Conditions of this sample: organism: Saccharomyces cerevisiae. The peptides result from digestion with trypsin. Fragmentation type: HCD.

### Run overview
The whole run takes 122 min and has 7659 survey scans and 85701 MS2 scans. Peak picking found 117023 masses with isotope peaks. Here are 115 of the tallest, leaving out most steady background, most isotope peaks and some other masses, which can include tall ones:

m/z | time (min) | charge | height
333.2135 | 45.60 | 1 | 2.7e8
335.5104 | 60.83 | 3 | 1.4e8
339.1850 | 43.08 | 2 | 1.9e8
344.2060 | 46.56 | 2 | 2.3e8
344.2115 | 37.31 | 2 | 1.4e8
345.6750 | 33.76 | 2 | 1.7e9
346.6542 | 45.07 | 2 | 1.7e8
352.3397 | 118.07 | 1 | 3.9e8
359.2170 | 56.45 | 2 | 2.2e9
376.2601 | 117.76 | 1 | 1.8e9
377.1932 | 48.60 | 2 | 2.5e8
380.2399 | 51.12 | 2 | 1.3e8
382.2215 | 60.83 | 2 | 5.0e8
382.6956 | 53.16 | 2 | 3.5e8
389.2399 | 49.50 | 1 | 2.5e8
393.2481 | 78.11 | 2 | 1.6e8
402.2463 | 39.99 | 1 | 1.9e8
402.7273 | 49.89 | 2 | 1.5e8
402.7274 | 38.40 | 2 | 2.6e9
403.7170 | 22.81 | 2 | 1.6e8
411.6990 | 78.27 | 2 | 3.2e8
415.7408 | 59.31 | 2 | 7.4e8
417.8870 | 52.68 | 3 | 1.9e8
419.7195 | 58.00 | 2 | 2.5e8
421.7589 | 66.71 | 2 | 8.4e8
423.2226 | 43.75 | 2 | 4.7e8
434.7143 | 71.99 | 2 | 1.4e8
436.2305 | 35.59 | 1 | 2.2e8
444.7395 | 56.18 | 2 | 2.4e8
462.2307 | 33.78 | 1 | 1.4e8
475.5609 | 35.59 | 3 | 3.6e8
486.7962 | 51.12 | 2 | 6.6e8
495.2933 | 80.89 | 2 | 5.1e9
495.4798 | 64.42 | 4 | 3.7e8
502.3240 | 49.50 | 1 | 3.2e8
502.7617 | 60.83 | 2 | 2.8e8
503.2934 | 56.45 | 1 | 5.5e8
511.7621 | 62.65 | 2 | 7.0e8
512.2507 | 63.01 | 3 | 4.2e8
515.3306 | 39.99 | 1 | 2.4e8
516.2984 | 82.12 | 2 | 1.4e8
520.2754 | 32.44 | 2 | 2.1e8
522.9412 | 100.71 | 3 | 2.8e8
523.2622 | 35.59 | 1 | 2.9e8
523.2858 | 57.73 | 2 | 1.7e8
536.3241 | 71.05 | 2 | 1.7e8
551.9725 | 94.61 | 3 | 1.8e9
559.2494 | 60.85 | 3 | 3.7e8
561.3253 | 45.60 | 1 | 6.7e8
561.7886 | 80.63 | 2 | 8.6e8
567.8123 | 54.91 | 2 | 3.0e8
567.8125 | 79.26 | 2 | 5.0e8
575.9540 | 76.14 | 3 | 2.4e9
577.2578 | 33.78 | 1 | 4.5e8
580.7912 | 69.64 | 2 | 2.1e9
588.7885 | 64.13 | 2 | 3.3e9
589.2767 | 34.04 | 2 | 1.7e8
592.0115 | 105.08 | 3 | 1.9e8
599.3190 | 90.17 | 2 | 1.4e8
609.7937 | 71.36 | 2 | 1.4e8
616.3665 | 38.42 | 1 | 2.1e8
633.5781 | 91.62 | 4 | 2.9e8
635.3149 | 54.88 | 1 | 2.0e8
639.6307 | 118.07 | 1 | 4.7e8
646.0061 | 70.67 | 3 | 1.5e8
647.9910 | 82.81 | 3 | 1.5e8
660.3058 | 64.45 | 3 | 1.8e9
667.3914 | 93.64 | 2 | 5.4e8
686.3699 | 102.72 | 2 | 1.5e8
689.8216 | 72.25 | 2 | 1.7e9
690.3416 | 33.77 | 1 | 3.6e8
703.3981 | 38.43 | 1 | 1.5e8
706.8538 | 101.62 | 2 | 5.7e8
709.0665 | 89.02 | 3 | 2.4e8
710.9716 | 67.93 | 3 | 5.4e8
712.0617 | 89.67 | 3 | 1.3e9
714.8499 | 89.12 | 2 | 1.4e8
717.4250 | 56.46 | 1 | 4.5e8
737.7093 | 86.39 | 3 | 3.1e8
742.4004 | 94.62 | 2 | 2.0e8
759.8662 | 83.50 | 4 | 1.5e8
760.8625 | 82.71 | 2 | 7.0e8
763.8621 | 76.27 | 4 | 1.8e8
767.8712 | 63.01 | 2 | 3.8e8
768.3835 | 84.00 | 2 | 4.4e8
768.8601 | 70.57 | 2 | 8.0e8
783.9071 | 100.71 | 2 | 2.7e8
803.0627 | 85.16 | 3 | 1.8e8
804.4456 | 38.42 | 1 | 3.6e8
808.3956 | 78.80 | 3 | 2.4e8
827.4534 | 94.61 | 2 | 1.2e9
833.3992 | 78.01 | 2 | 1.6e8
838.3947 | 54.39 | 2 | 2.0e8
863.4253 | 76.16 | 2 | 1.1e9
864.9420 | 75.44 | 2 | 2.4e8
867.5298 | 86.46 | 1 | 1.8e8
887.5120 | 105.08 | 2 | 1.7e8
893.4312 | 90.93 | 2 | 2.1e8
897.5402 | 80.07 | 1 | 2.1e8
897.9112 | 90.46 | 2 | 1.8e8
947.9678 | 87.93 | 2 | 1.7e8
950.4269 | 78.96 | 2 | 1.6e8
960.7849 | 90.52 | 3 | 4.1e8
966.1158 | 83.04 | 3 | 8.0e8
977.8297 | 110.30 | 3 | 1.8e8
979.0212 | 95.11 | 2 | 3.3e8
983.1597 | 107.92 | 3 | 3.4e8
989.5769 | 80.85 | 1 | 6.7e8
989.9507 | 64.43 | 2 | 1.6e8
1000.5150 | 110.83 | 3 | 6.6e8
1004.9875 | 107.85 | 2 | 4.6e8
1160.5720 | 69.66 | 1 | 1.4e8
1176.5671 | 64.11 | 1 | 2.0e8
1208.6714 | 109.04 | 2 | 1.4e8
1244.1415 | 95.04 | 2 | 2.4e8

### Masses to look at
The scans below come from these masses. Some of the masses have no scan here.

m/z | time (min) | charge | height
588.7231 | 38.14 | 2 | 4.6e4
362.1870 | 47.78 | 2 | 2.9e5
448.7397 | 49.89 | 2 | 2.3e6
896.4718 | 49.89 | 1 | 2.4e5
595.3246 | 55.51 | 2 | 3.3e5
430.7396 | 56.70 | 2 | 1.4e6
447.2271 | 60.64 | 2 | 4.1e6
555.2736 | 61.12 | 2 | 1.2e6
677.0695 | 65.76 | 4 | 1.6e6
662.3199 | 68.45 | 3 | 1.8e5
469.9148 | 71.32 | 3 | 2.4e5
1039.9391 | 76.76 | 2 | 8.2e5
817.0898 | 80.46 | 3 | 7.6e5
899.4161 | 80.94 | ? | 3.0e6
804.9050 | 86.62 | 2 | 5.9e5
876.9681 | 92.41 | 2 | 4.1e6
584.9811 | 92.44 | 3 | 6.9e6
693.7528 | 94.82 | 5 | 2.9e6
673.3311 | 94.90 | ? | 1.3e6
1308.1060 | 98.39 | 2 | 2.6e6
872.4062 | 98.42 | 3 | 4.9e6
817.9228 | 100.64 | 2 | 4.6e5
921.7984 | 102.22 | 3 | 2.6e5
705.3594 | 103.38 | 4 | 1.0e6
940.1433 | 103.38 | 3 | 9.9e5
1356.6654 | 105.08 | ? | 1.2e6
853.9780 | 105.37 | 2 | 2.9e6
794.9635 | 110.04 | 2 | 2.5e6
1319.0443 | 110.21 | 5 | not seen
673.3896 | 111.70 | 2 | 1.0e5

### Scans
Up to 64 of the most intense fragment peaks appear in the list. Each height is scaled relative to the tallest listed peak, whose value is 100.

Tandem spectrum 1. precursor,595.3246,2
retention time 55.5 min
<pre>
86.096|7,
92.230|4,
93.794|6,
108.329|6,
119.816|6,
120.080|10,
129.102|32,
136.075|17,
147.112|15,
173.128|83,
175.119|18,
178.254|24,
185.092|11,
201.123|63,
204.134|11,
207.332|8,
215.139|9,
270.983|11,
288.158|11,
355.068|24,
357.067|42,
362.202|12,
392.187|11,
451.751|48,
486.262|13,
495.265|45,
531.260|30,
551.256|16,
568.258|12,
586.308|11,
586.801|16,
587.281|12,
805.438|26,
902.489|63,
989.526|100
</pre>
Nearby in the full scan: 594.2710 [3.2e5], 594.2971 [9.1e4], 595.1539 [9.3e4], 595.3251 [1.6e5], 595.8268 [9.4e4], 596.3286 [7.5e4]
Call: TVSPTTQISAGK [confident]
What each peak is: Imm-L/I = 86.096, y1-18 = 129.102, y1 = 147.112, a2 = 173.128, internal SP = 185.092, b2 = 201.123, y2 = 204.134, b3 = 288.158, y4 = 362.202, y9(2+) = 451.751, b5 = 486.262, y10(2+) = 495.265, prec-18(2+) = 586.308, prec-17(2+) = 586.801, y8 = 805.438, y9 = 902.489, y10 = 989.526

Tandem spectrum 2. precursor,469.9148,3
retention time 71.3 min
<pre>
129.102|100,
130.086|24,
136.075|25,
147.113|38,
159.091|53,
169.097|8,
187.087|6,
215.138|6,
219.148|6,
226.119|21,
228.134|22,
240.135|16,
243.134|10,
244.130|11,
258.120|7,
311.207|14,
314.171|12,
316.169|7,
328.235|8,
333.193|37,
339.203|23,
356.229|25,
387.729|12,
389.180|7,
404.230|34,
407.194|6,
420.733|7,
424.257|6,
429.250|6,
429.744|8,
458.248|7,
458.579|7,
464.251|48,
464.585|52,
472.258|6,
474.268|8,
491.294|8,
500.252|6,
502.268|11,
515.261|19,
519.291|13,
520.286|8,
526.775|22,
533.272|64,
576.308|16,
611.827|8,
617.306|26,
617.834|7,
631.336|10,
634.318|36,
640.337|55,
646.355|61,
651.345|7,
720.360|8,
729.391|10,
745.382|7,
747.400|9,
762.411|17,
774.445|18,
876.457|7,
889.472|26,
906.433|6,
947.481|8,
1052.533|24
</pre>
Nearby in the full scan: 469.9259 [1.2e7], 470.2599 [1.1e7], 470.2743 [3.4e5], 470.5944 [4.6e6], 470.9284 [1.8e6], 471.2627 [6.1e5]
Call: GQTGRPHRGQTGR [unlikely]; VFVN[Deamidated]GVWHGVHR [unlikely]
The fragments do not clearly separate these candidates.
What each peak is (best match): a5 = 472.258, b5 = 500.252, y11(2+) = 611.827, b12(2+) = 617.306, b9 = 947.481

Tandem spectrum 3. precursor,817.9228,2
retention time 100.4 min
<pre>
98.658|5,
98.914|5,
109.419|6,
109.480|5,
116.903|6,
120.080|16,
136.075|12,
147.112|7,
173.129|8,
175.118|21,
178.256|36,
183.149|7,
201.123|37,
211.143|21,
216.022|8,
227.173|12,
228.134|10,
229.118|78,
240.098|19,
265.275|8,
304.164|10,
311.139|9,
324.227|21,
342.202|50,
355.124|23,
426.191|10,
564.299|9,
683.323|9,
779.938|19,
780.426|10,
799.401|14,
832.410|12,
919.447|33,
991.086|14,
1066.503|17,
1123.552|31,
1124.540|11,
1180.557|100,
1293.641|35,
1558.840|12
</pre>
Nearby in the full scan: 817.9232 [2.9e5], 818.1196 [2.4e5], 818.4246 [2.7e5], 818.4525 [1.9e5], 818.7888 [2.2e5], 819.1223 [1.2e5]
Call: DLLLGGFSNEATLER [confident]
What each peak is: Imm-F = 120.080, y1 = 175.118, a2 = 201.123, internal LL = 227.173, internal LGG = 228.134, b2 = 229.118, y2 = 304.164, b3 = 342.202, y7 = 832.410, y8 = 919.447, y9 = 1066.503, y10 = 1123.552, y11 = 1180.557, y12 = 1293.641

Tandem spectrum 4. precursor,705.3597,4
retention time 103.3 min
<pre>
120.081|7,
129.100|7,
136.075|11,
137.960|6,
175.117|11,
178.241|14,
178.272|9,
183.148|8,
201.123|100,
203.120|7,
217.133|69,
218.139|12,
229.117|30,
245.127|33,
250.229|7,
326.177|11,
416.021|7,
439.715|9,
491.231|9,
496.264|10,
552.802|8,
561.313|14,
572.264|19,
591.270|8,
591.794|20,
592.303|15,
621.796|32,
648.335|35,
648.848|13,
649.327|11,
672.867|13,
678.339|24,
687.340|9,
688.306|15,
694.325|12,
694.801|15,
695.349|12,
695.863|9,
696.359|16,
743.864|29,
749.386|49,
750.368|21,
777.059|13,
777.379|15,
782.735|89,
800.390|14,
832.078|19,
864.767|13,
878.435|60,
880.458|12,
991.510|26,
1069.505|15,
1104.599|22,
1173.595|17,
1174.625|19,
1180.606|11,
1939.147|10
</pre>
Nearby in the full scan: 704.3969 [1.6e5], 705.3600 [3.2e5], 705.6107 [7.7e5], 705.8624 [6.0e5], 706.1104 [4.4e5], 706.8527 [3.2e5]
Call: DLPFPLENQHNFYVLIETSGSNKR [probable]
What each peak is: Imm-F = 120.081, Imm-Y = 136.075, y1 = 175.117, a2 = 201.123, internal PF-28 = 217.133, internal PF-28 M+1 = 218.139, b2 = 229.117, internal PF = 245.127, b3 = 326.177, y8(2+) = 439.715, y9(2+) = 496.264, y10(2+) = 552.802, y5 = 561.313, y6 = 648.335, y7 = 749.386, y19(3+) = 750.368, y20(3+) = 782.735, y8 = 878.435, y9 = 991.510, y10 = 1104.599, y20(2+) = 1173.595

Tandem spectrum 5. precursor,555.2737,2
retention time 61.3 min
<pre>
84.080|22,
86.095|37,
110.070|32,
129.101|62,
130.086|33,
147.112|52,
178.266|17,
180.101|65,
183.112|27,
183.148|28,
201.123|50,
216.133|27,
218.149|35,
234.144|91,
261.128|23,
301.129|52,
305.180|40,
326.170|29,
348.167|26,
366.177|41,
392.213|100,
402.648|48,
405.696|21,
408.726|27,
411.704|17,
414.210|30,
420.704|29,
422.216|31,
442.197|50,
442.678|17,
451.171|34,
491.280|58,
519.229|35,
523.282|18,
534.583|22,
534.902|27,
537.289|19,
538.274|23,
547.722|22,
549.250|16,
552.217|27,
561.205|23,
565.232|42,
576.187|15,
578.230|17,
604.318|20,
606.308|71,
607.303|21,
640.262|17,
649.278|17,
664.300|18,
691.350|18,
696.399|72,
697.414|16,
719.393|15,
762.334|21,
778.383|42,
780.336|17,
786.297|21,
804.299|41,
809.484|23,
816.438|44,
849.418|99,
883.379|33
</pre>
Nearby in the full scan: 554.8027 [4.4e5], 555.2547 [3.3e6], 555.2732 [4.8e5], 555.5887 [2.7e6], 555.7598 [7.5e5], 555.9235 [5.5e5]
Call: LM[Oxidation]ASSPQFGR [probable]
What each peak is: Imm-L/I = 86.095, b2 = 261.128, y5 = 604.318, y6 = 691.350, y7 = 778.383, y8 = 849.418

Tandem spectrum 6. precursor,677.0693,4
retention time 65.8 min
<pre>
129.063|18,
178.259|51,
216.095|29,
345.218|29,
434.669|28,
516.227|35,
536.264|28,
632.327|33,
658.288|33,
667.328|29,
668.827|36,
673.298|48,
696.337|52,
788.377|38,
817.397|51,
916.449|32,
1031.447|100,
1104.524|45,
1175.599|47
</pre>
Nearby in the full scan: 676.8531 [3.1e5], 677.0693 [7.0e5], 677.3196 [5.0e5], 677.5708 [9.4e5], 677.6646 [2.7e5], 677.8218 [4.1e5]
Call: STVHGEGTFDVNASQATSVNAHYANK [probable]
What each peak is: b10(2+) = 516.227, y5 = 632.327, b13(2+) = 658.288, y15(2+) = 788.377, y7 = 817.397, y8 = 916.449, b10 = 1031.447, y10 = 1104.524, y11 = 1175.599

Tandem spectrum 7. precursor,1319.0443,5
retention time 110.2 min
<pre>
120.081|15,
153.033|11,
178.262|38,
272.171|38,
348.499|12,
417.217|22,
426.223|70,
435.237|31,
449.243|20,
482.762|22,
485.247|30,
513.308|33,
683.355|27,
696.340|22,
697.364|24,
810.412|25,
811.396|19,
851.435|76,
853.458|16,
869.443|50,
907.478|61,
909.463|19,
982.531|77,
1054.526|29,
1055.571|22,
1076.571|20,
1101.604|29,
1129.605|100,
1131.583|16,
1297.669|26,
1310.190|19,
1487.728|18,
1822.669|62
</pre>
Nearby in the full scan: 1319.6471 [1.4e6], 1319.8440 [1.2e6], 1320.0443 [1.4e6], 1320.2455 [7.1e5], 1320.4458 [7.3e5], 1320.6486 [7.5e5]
Call: unassigned

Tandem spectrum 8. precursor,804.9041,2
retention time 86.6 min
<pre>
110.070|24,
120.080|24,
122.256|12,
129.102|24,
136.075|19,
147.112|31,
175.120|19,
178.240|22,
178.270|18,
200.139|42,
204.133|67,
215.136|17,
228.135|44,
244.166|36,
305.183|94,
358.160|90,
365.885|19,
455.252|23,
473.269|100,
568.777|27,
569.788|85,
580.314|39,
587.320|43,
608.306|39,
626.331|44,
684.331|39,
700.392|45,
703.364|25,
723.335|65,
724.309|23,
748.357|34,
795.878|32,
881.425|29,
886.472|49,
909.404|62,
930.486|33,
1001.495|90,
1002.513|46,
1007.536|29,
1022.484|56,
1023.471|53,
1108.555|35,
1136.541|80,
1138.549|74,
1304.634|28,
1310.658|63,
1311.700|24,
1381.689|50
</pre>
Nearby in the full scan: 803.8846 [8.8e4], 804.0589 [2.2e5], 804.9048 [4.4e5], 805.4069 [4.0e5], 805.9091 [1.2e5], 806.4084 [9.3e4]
Call: IEDLHDWINPATGK [confident]
What each peak is: Imm-H = 110.070, y1-18 = 129.102, y1 = 147.112, internal IN-28 = 200.139, y2 = 204.133, a2 = 215.136, internal IN = 228.135, y3 = 305.183, b3 = 358.160, y5 = 473.269, b9(2+) = 568.777, y10(2+) = 569.788, y6 = 587.320, b5 = 608.306, y11(2+) = 626.331, y7 = 700.392, b6 = 723.335, y13(2+) = 748.357, y8 = 886.472, b7 = 909.404, y9 = 1001.495, b8 = 1022.484, b9 = 1136.541, y10 = 1138.549, b11 = 1304.634

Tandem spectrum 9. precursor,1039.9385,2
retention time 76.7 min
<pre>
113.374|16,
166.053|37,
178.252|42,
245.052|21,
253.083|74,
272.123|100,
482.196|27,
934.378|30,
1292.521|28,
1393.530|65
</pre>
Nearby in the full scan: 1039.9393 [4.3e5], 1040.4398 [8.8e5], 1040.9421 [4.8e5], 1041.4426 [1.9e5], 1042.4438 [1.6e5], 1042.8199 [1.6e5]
Call: DGVLDSVTDQDSKDSTYSM[Oxidation] [probable]
What each peak is: y1 = 166.053, y2 = 253.083, b3 = 272.123, y8 = 934.378, y12 = 1393.530

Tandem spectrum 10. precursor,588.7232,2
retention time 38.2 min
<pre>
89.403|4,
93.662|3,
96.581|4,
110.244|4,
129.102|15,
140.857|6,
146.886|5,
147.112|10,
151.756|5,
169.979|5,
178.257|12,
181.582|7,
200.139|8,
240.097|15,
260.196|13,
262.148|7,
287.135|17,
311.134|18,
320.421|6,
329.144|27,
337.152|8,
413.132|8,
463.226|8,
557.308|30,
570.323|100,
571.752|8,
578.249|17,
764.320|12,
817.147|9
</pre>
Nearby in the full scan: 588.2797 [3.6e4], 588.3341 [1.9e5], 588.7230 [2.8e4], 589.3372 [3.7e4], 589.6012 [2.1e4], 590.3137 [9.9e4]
Call: [Gln->pyro-Glu]-QEDGGEDSNSR [probable]
What each peak is: y2 = 262.148, b4 = 413.132, y4 = 463.226, y5 = 578.249, y7 = 764.320

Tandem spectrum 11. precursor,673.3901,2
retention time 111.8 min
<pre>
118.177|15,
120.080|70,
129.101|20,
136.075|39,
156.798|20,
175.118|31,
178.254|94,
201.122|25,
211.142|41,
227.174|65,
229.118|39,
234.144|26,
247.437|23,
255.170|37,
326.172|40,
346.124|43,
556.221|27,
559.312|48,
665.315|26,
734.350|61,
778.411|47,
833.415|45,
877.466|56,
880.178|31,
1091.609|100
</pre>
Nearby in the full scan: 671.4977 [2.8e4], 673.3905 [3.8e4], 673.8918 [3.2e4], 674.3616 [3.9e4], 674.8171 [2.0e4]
Call: unknown

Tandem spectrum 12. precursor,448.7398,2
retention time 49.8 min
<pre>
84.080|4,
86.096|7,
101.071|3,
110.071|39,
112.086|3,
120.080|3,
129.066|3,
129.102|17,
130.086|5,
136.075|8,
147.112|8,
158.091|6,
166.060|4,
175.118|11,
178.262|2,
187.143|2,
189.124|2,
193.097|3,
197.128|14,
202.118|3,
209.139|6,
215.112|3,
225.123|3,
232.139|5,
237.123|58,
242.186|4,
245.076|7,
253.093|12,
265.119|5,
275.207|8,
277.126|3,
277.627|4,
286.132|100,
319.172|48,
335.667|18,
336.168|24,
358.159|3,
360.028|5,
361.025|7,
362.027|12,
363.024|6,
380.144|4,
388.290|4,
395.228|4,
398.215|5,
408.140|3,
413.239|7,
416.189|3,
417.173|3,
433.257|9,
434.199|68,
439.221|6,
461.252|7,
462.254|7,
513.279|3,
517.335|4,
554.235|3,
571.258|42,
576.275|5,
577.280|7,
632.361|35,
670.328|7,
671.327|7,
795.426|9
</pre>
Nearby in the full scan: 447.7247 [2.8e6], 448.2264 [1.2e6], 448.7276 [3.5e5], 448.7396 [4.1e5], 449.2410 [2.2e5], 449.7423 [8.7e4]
Call: TYDEIKK [probable]
What each peak is: Imm-K-17 = 84.080, Imm-L/I = 86.096, y1-18 = 129.102, y1-17 = 130.086, Imm-Y = 136.075, y1 = 147.112, a2 = 237.123, b2 = 265.119, y2 = 275.207, internal DEI = 358.159, b3 = 380.144, y3 = 388.290, y6(2+) = 398.215, internal YDE = 408.140, y4 = 517.335, y5 = 632.361, y6 = 795.426

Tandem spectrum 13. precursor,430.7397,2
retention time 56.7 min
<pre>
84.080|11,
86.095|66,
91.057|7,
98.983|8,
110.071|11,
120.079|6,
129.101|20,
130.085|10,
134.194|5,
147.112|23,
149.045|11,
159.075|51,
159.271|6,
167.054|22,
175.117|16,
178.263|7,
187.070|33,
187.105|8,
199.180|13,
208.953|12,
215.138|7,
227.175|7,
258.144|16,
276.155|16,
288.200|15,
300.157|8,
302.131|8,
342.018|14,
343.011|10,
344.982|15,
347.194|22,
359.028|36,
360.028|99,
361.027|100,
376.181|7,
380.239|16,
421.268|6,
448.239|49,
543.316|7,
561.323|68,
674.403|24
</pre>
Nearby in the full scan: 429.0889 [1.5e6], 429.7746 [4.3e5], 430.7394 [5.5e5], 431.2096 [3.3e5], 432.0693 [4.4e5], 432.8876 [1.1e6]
Call: DAIITAEK [confident]
What each peak is: Imm-K-17 = 84.080, Imm-L/I = 86.095, y1-18 = 129.101, y1-17 = 130.085, y1 = 147.112, a2 = 159.075, b2 = 187.070, internal II-28 = 199.180, internal IT = 215.138, internal II = 227.175, y2-18 = 258.144, y2 = 276.155, b3 = 300.157, y3 = 347.194, y4 = 448.239, y5-18 = 543.316, y5 = 561.323, y6 = 674.403

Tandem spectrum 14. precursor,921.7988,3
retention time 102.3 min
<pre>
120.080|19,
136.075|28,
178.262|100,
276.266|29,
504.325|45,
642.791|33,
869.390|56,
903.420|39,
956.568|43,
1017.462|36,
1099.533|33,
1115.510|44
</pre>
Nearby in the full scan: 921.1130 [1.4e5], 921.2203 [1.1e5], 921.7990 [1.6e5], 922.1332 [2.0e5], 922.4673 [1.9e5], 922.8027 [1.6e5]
Call: HFQNQVDFVC[+71.0371]VSGSTSPIIEPLFK [possible]
What each peak is: Imm-F = 120.080, y4 = 504.325, b7 = 869.390, y8 = 956.568, b9 = 1115.510

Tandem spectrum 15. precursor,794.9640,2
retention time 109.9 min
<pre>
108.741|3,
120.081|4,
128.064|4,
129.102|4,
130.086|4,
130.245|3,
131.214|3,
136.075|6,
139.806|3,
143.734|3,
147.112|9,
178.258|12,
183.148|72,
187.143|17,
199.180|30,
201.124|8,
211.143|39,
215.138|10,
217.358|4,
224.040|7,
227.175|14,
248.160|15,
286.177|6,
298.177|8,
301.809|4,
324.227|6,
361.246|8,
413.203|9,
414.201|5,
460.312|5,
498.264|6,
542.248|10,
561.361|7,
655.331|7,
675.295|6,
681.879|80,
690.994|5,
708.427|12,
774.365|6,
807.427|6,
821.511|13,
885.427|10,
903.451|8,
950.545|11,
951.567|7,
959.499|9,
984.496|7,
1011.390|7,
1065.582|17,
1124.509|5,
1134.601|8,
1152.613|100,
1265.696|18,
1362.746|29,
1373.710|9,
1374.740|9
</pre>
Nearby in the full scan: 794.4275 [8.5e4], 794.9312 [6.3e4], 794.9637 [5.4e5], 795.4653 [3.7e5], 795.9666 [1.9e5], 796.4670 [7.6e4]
Call: ILPISDELFTVLTK [confident]
What each peak is: Imm-F = 120.081, y1-18 = 129.102, y1-17 = 130.086, y1 = 147.112, internal LP-28 = 183.148, internal LT-28 = 187.143, a2 = 199.180, internal IS = 201.124, internal LP = 211.143, internal LT = 215.138, b2 = 227.175, y2 = 248.160, internal PIS = 298.177, b3 = 324.227, y3 = 361.246, internal PISD = 413.203, y4 = 460.312, internal PISDE = 542.248, y5 = 561.361, internal PISDEL = 655.331, y12(2+) = 681.879, y6 = 708.427, y7 = 821.511, y8 = 950.545, y9 = 1065.582, y10-18 = 1134.601, y10 = 1152.613, y11 = 1265.696, y12 = 1362.746

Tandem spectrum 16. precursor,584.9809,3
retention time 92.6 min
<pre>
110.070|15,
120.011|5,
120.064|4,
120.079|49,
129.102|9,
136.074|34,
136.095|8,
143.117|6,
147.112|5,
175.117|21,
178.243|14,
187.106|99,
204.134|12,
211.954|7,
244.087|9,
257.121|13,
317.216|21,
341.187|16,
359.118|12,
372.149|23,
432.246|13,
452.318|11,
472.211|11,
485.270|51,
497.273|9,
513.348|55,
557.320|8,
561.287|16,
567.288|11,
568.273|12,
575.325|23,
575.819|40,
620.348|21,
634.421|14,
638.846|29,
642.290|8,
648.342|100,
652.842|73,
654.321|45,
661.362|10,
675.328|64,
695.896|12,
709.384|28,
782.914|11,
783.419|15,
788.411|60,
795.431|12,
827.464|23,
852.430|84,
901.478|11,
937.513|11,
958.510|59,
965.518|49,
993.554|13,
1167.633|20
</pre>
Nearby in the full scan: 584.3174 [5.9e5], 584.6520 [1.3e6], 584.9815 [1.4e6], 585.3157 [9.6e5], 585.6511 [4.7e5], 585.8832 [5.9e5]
Call: RVTQYFGLLNEDLGK [confident]
What each peak is: b2-17(2+) = 120.079, y1-18 = 129.102, Imm-Y = 136.074, y1 = 147.112, y2-17 = 187.106, y2 = 204.134, y3 = 317.216, internal NED = 359.118, y4 = 432.246, y5 = 561.287, a5 = 620.348, b5 = 648.342, y6 = 675.328, y7 = 788.411, b7 = 852.430, y9 = 958.510, b8 = 965.518

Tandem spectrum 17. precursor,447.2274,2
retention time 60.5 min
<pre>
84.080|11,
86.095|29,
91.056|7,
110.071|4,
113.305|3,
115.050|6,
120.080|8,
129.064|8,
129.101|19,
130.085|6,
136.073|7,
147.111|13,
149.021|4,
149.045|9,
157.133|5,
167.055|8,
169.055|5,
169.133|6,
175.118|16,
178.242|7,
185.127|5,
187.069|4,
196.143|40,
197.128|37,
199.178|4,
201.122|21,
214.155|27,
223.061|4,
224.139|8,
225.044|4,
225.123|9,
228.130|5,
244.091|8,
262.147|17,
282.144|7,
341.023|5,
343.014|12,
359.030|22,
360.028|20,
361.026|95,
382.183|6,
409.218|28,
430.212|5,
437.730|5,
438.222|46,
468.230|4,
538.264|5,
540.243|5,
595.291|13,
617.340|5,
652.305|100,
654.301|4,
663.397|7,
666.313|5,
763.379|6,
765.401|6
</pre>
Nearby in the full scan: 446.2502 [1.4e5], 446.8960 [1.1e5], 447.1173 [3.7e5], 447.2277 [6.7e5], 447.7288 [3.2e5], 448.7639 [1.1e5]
Call: QIGGEFSR [confident]
What each peak is: Imm-L/I = 86.095, internal GG = 115.050, Imm-F = 120.080, y1 = 175.118, internal GE = 187.069, a2 = 214.155, b2-18 = 224.139, b2-17 = 225.123, internal GGE = 244.091, y2 = 262.147, b3-17 = 282.144, y3 = 409.218, prec-18(2+) = 438.222, y4 = 538.264, y5 = 595.291, y6 = 652.305, y7 = 765.401

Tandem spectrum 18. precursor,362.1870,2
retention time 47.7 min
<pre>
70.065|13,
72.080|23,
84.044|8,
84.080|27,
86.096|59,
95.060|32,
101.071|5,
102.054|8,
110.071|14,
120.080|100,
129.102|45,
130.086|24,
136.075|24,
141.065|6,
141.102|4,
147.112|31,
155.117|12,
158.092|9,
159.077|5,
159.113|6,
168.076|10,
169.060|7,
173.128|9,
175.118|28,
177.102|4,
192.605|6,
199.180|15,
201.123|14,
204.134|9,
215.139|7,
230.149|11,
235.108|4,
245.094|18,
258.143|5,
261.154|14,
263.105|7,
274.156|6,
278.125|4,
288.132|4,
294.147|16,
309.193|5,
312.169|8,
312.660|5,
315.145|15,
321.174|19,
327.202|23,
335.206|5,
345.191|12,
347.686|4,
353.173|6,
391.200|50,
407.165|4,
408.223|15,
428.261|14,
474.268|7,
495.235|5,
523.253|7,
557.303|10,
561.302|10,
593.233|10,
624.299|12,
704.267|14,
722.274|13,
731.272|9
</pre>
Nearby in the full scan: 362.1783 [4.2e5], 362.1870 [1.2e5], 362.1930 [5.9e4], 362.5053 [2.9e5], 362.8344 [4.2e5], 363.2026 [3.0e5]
Call: VTDFGGK [confident]
What each peak is: Imm-V = 72.080, Imm-K-17 = 84.080, Imm-F = 120.080, y1-18 = 129.102, y1-17 = 130.086, y1 = 147.112, a2 = 173.128, b2 = 201.123, y2 = 204.134, y3 = 261.154, y4-17 = 391.200, y4 = 408.223, y5 = 523.253, y6 = 624.299

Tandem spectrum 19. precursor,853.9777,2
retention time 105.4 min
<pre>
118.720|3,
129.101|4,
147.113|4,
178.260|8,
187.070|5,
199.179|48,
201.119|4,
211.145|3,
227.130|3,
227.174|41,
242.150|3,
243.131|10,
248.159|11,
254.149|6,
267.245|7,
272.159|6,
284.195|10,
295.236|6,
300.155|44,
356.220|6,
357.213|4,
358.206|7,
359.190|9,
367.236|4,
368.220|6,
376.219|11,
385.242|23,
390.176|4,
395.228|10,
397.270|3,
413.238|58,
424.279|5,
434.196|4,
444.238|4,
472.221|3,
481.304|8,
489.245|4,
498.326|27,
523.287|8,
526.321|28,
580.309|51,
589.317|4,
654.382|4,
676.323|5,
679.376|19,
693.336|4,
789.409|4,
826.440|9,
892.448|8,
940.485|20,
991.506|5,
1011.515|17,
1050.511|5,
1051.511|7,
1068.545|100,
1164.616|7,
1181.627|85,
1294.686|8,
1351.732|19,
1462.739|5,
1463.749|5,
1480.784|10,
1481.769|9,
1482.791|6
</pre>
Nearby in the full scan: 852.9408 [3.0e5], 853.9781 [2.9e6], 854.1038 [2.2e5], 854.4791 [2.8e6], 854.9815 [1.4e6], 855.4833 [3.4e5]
Call: ILEGIIGANFVGFQTK [confident]
What each peak is: y1-18 = 129.101, y1 = 147.113, internal EG = 187.070, a2 = 199.179, b2 = 227.174, internal IGA = 242.150, internal LE = 243.131, y2 = 248.159, internal GII = 284.195, internal LEG = 300.155, b3 = 356.220, y3-18 = 358.206, y3-17 = 359.190, y3 = 376.219, a4 = 385.242, internal GANF = 390.176, b4-18 = 395.228, b4 = 413.238, a5 = 498.326, y4 = 523.287, b5 = 526.321, y5 = 580.309, y6 = 679.376, y7 = 826.440, y8 = 940.485, y9 = 1011.515, y10-17 = 1051.511, y10 = 1068.545, y11-17 = 1164.616, y11 = 1181.627, y13 = 1351.732, y14-17 = 1463.749, y14 = 1480.784

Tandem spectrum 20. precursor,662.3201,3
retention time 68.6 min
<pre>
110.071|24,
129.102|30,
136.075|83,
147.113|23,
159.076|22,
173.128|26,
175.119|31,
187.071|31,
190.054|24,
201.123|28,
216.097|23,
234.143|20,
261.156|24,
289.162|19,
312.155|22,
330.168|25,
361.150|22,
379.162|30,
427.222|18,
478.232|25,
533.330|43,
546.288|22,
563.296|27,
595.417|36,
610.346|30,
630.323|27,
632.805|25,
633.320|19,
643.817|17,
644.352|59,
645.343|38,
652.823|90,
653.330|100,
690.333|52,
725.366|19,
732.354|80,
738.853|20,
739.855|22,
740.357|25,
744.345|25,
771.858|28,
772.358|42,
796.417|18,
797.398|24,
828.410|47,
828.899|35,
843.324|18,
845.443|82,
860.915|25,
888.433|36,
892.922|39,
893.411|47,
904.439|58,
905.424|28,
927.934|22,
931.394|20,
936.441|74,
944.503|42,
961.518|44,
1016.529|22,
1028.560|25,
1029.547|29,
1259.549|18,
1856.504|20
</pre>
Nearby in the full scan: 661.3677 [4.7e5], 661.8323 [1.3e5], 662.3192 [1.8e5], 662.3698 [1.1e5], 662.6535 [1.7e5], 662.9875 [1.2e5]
Call: ISELYDTM[Oxidation]KYDALHNR [confident]
What each peak is: Imm-H = 110.071, Imm-Y = 136.075, a2 = 173.128, y1 = 175.119, b2 = 201.123, y2 = 289.162, b3-18 = 312.155, b3 = 330.168, internal KYDA = 478.232, y5 = 610.346, y10(2+) = 632.805, y11(2+) = 690.333, y6 = 725.366, y12-64(2+) = 739.855, y12-64(2+) M+1 = 740.357, y12(2+) = 771.858, y12(2+) M+1 = 772.358, y13(2+) = 828.410, y7 = 888.433, y14(2+) = 892.922, y15-64(2+) = 904.439, b8-64 = 905.424, y15-17(2+) = 927.934, y15(2+) = 936.441, y8 = 1016.529

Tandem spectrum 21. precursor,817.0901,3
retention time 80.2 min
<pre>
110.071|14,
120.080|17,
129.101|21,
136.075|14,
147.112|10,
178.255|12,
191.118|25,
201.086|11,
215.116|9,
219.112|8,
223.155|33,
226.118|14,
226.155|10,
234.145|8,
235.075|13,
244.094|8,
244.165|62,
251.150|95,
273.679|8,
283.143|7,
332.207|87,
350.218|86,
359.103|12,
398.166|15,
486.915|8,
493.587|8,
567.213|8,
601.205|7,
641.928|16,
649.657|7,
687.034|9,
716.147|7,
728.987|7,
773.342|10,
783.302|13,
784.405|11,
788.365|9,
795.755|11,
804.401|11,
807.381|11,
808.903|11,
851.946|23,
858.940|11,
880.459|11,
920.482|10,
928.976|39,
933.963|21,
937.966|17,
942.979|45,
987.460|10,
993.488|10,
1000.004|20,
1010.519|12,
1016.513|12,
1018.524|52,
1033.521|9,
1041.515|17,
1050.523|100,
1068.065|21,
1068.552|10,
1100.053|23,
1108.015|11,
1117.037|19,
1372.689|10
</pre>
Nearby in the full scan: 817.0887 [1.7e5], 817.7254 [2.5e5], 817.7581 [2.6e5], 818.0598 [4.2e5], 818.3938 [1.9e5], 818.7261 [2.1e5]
Call: HLVPQGN[Deamidated]GYSLYIRPTM[Oxidation]IGTSK [probable]
What each peak is: Imm-H = 110.071, y1-18 = 129.101, Imm-Y = 136.075, y1 = 147.112, a2 = 223.155, internal PQ = 226.118, y2 = 234.145, b2 = 251.150, b3-18 = 332.207, b3 = 350.218, internal PQGN[Deamidated] = 398.166, prec-64(3+) = 795.755, b8 = 804.401, y15(2+) = 851.946, y17(2+) = 937.966, y18-17(2+) = 993.488, y19-64(2+) = 1018.524, y19-18(2+) = 1041.515, y19(2+) = 1050.523, y20(2+) = 1100.053

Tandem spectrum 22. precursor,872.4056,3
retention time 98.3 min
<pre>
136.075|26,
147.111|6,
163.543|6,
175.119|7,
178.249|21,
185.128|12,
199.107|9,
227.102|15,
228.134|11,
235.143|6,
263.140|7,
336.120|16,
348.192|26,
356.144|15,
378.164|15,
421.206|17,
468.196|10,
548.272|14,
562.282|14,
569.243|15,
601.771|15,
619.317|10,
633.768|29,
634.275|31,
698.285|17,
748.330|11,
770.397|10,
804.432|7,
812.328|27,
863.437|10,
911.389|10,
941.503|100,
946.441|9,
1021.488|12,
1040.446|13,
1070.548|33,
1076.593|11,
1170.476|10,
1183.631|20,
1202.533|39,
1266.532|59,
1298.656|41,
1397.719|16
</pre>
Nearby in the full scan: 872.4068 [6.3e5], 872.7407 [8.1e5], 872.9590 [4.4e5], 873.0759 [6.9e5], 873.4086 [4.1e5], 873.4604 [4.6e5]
Call: YDGIVLATMGAGSLPEEVNETC[+71.0371]M[+15.9949]K [probable]
What each peak is: Imm-Y = 136.075, y1 = 147.111, b3 = 336.120, internal PEE = 356.144, y3 = 468.196, b5 = 548.272, y4 = 569.243, y10-64(2+) = 601.771, y10(2+) = 633.768, y10(2+) M+1 = 634.275, y5 = 698.285, y6-64 = 748.330, y6 = 812.328, y7 = 911.389, b10 = 1021.488, y8 = 1040.446, y10-64 = 1202.533, y10 = 1266.532

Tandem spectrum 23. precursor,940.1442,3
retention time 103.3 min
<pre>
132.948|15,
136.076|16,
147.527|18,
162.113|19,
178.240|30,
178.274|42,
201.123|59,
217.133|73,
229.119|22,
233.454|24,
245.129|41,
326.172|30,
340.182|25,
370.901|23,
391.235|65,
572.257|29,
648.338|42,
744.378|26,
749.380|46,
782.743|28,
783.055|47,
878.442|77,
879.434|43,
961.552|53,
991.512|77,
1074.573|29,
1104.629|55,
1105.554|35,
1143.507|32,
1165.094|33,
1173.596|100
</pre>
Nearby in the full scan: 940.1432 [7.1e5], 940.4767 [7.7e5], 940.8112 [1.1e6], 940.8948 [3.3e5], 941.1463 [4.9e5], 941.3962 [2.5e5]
Same neutral mass as scan 4, at another charge and at about the same time. Shared peaks include scan 4's b2, b3, y6, y7, y8, y9 and y20(2+).
Call: DLPFPLENQHNFYVLIETSGSNKR [probable]
What each peak is: Imm-Y = 136.076, a2 = 201.123, b2 = 229.119, b3 = 326.172, y6 = 648.338, y7 = 749.380, y8 = 878.442, y9 = 991.512, y20-17(2+) = 1165.094, y20(2+) = 1173.596

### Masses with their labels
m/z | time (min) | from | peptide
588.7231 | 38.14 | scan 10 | [Gln->pyro-Glu]-QEDGGEDSNSR
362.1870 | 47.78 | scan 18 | VTDFGGK
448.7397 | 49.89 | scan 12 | TYDEIKK
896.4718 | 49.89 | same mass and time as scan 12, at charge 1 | TYDEIKK
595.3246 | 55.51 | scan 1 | TVSPTTQISAGK
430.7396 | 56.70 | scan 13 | DAIITAEK
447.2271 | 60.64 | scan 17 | QIGGEFSR
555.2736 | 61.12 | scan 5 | LM[Oxidation]ASSPQFGR
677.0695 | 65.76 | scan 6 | STVHGEGTFDVNASQATSVNAHYANK
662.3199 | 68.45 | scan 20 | ISELYDTM[Oxidation]KYDALHNR
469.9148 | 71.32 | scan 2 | GQTGRPHRGQTGR (only a guess)
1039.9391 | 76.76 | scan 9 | DGVLDSVTDQDSKDSTYSM[Oxidation]
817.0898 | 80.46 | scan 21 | HLVPQGN[Deamidated]GYSLYIRPTM[Oxidation]IGTSK
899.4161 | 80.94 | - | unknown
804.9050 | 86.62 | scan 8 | IEDLHDWINPATGK
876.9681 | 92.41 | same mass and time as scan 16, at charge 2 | RVTQYFGLLNEDLGK
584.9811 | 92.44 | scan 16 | RVTQYFGLLNEDLGK
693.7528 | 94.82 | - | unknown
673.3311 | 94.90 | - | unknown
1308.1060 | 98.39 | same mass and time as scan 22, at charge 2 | YDGIVLATMGAGSLPEEVNETC[+71.0371]M[+15.9949]K
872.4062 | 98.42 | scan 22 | YDGIVLATMGAGSLPEEVNETC[+71.0371]M[+15.9949]K
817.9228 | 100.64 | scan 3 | DLLLGGFSNEATLER
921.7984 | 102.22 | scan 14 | HFQNQVDFVC[+71.0371]VSGSTSPIIEPLFK (uncertain)
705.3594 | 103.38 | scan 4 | DLPFPLENQHNFYVLIETSGSNKR
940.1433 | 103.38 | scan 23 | DLPFPLENQHNFYVLIETSGSNKR
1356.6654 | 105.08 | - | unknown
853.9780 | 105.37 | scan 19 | ILEGIIGANFVGFQTK
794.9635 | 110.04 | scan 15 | ILPISDELFTVLTK
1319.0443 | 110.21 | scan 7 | unknown
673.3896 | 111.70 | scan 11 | unknown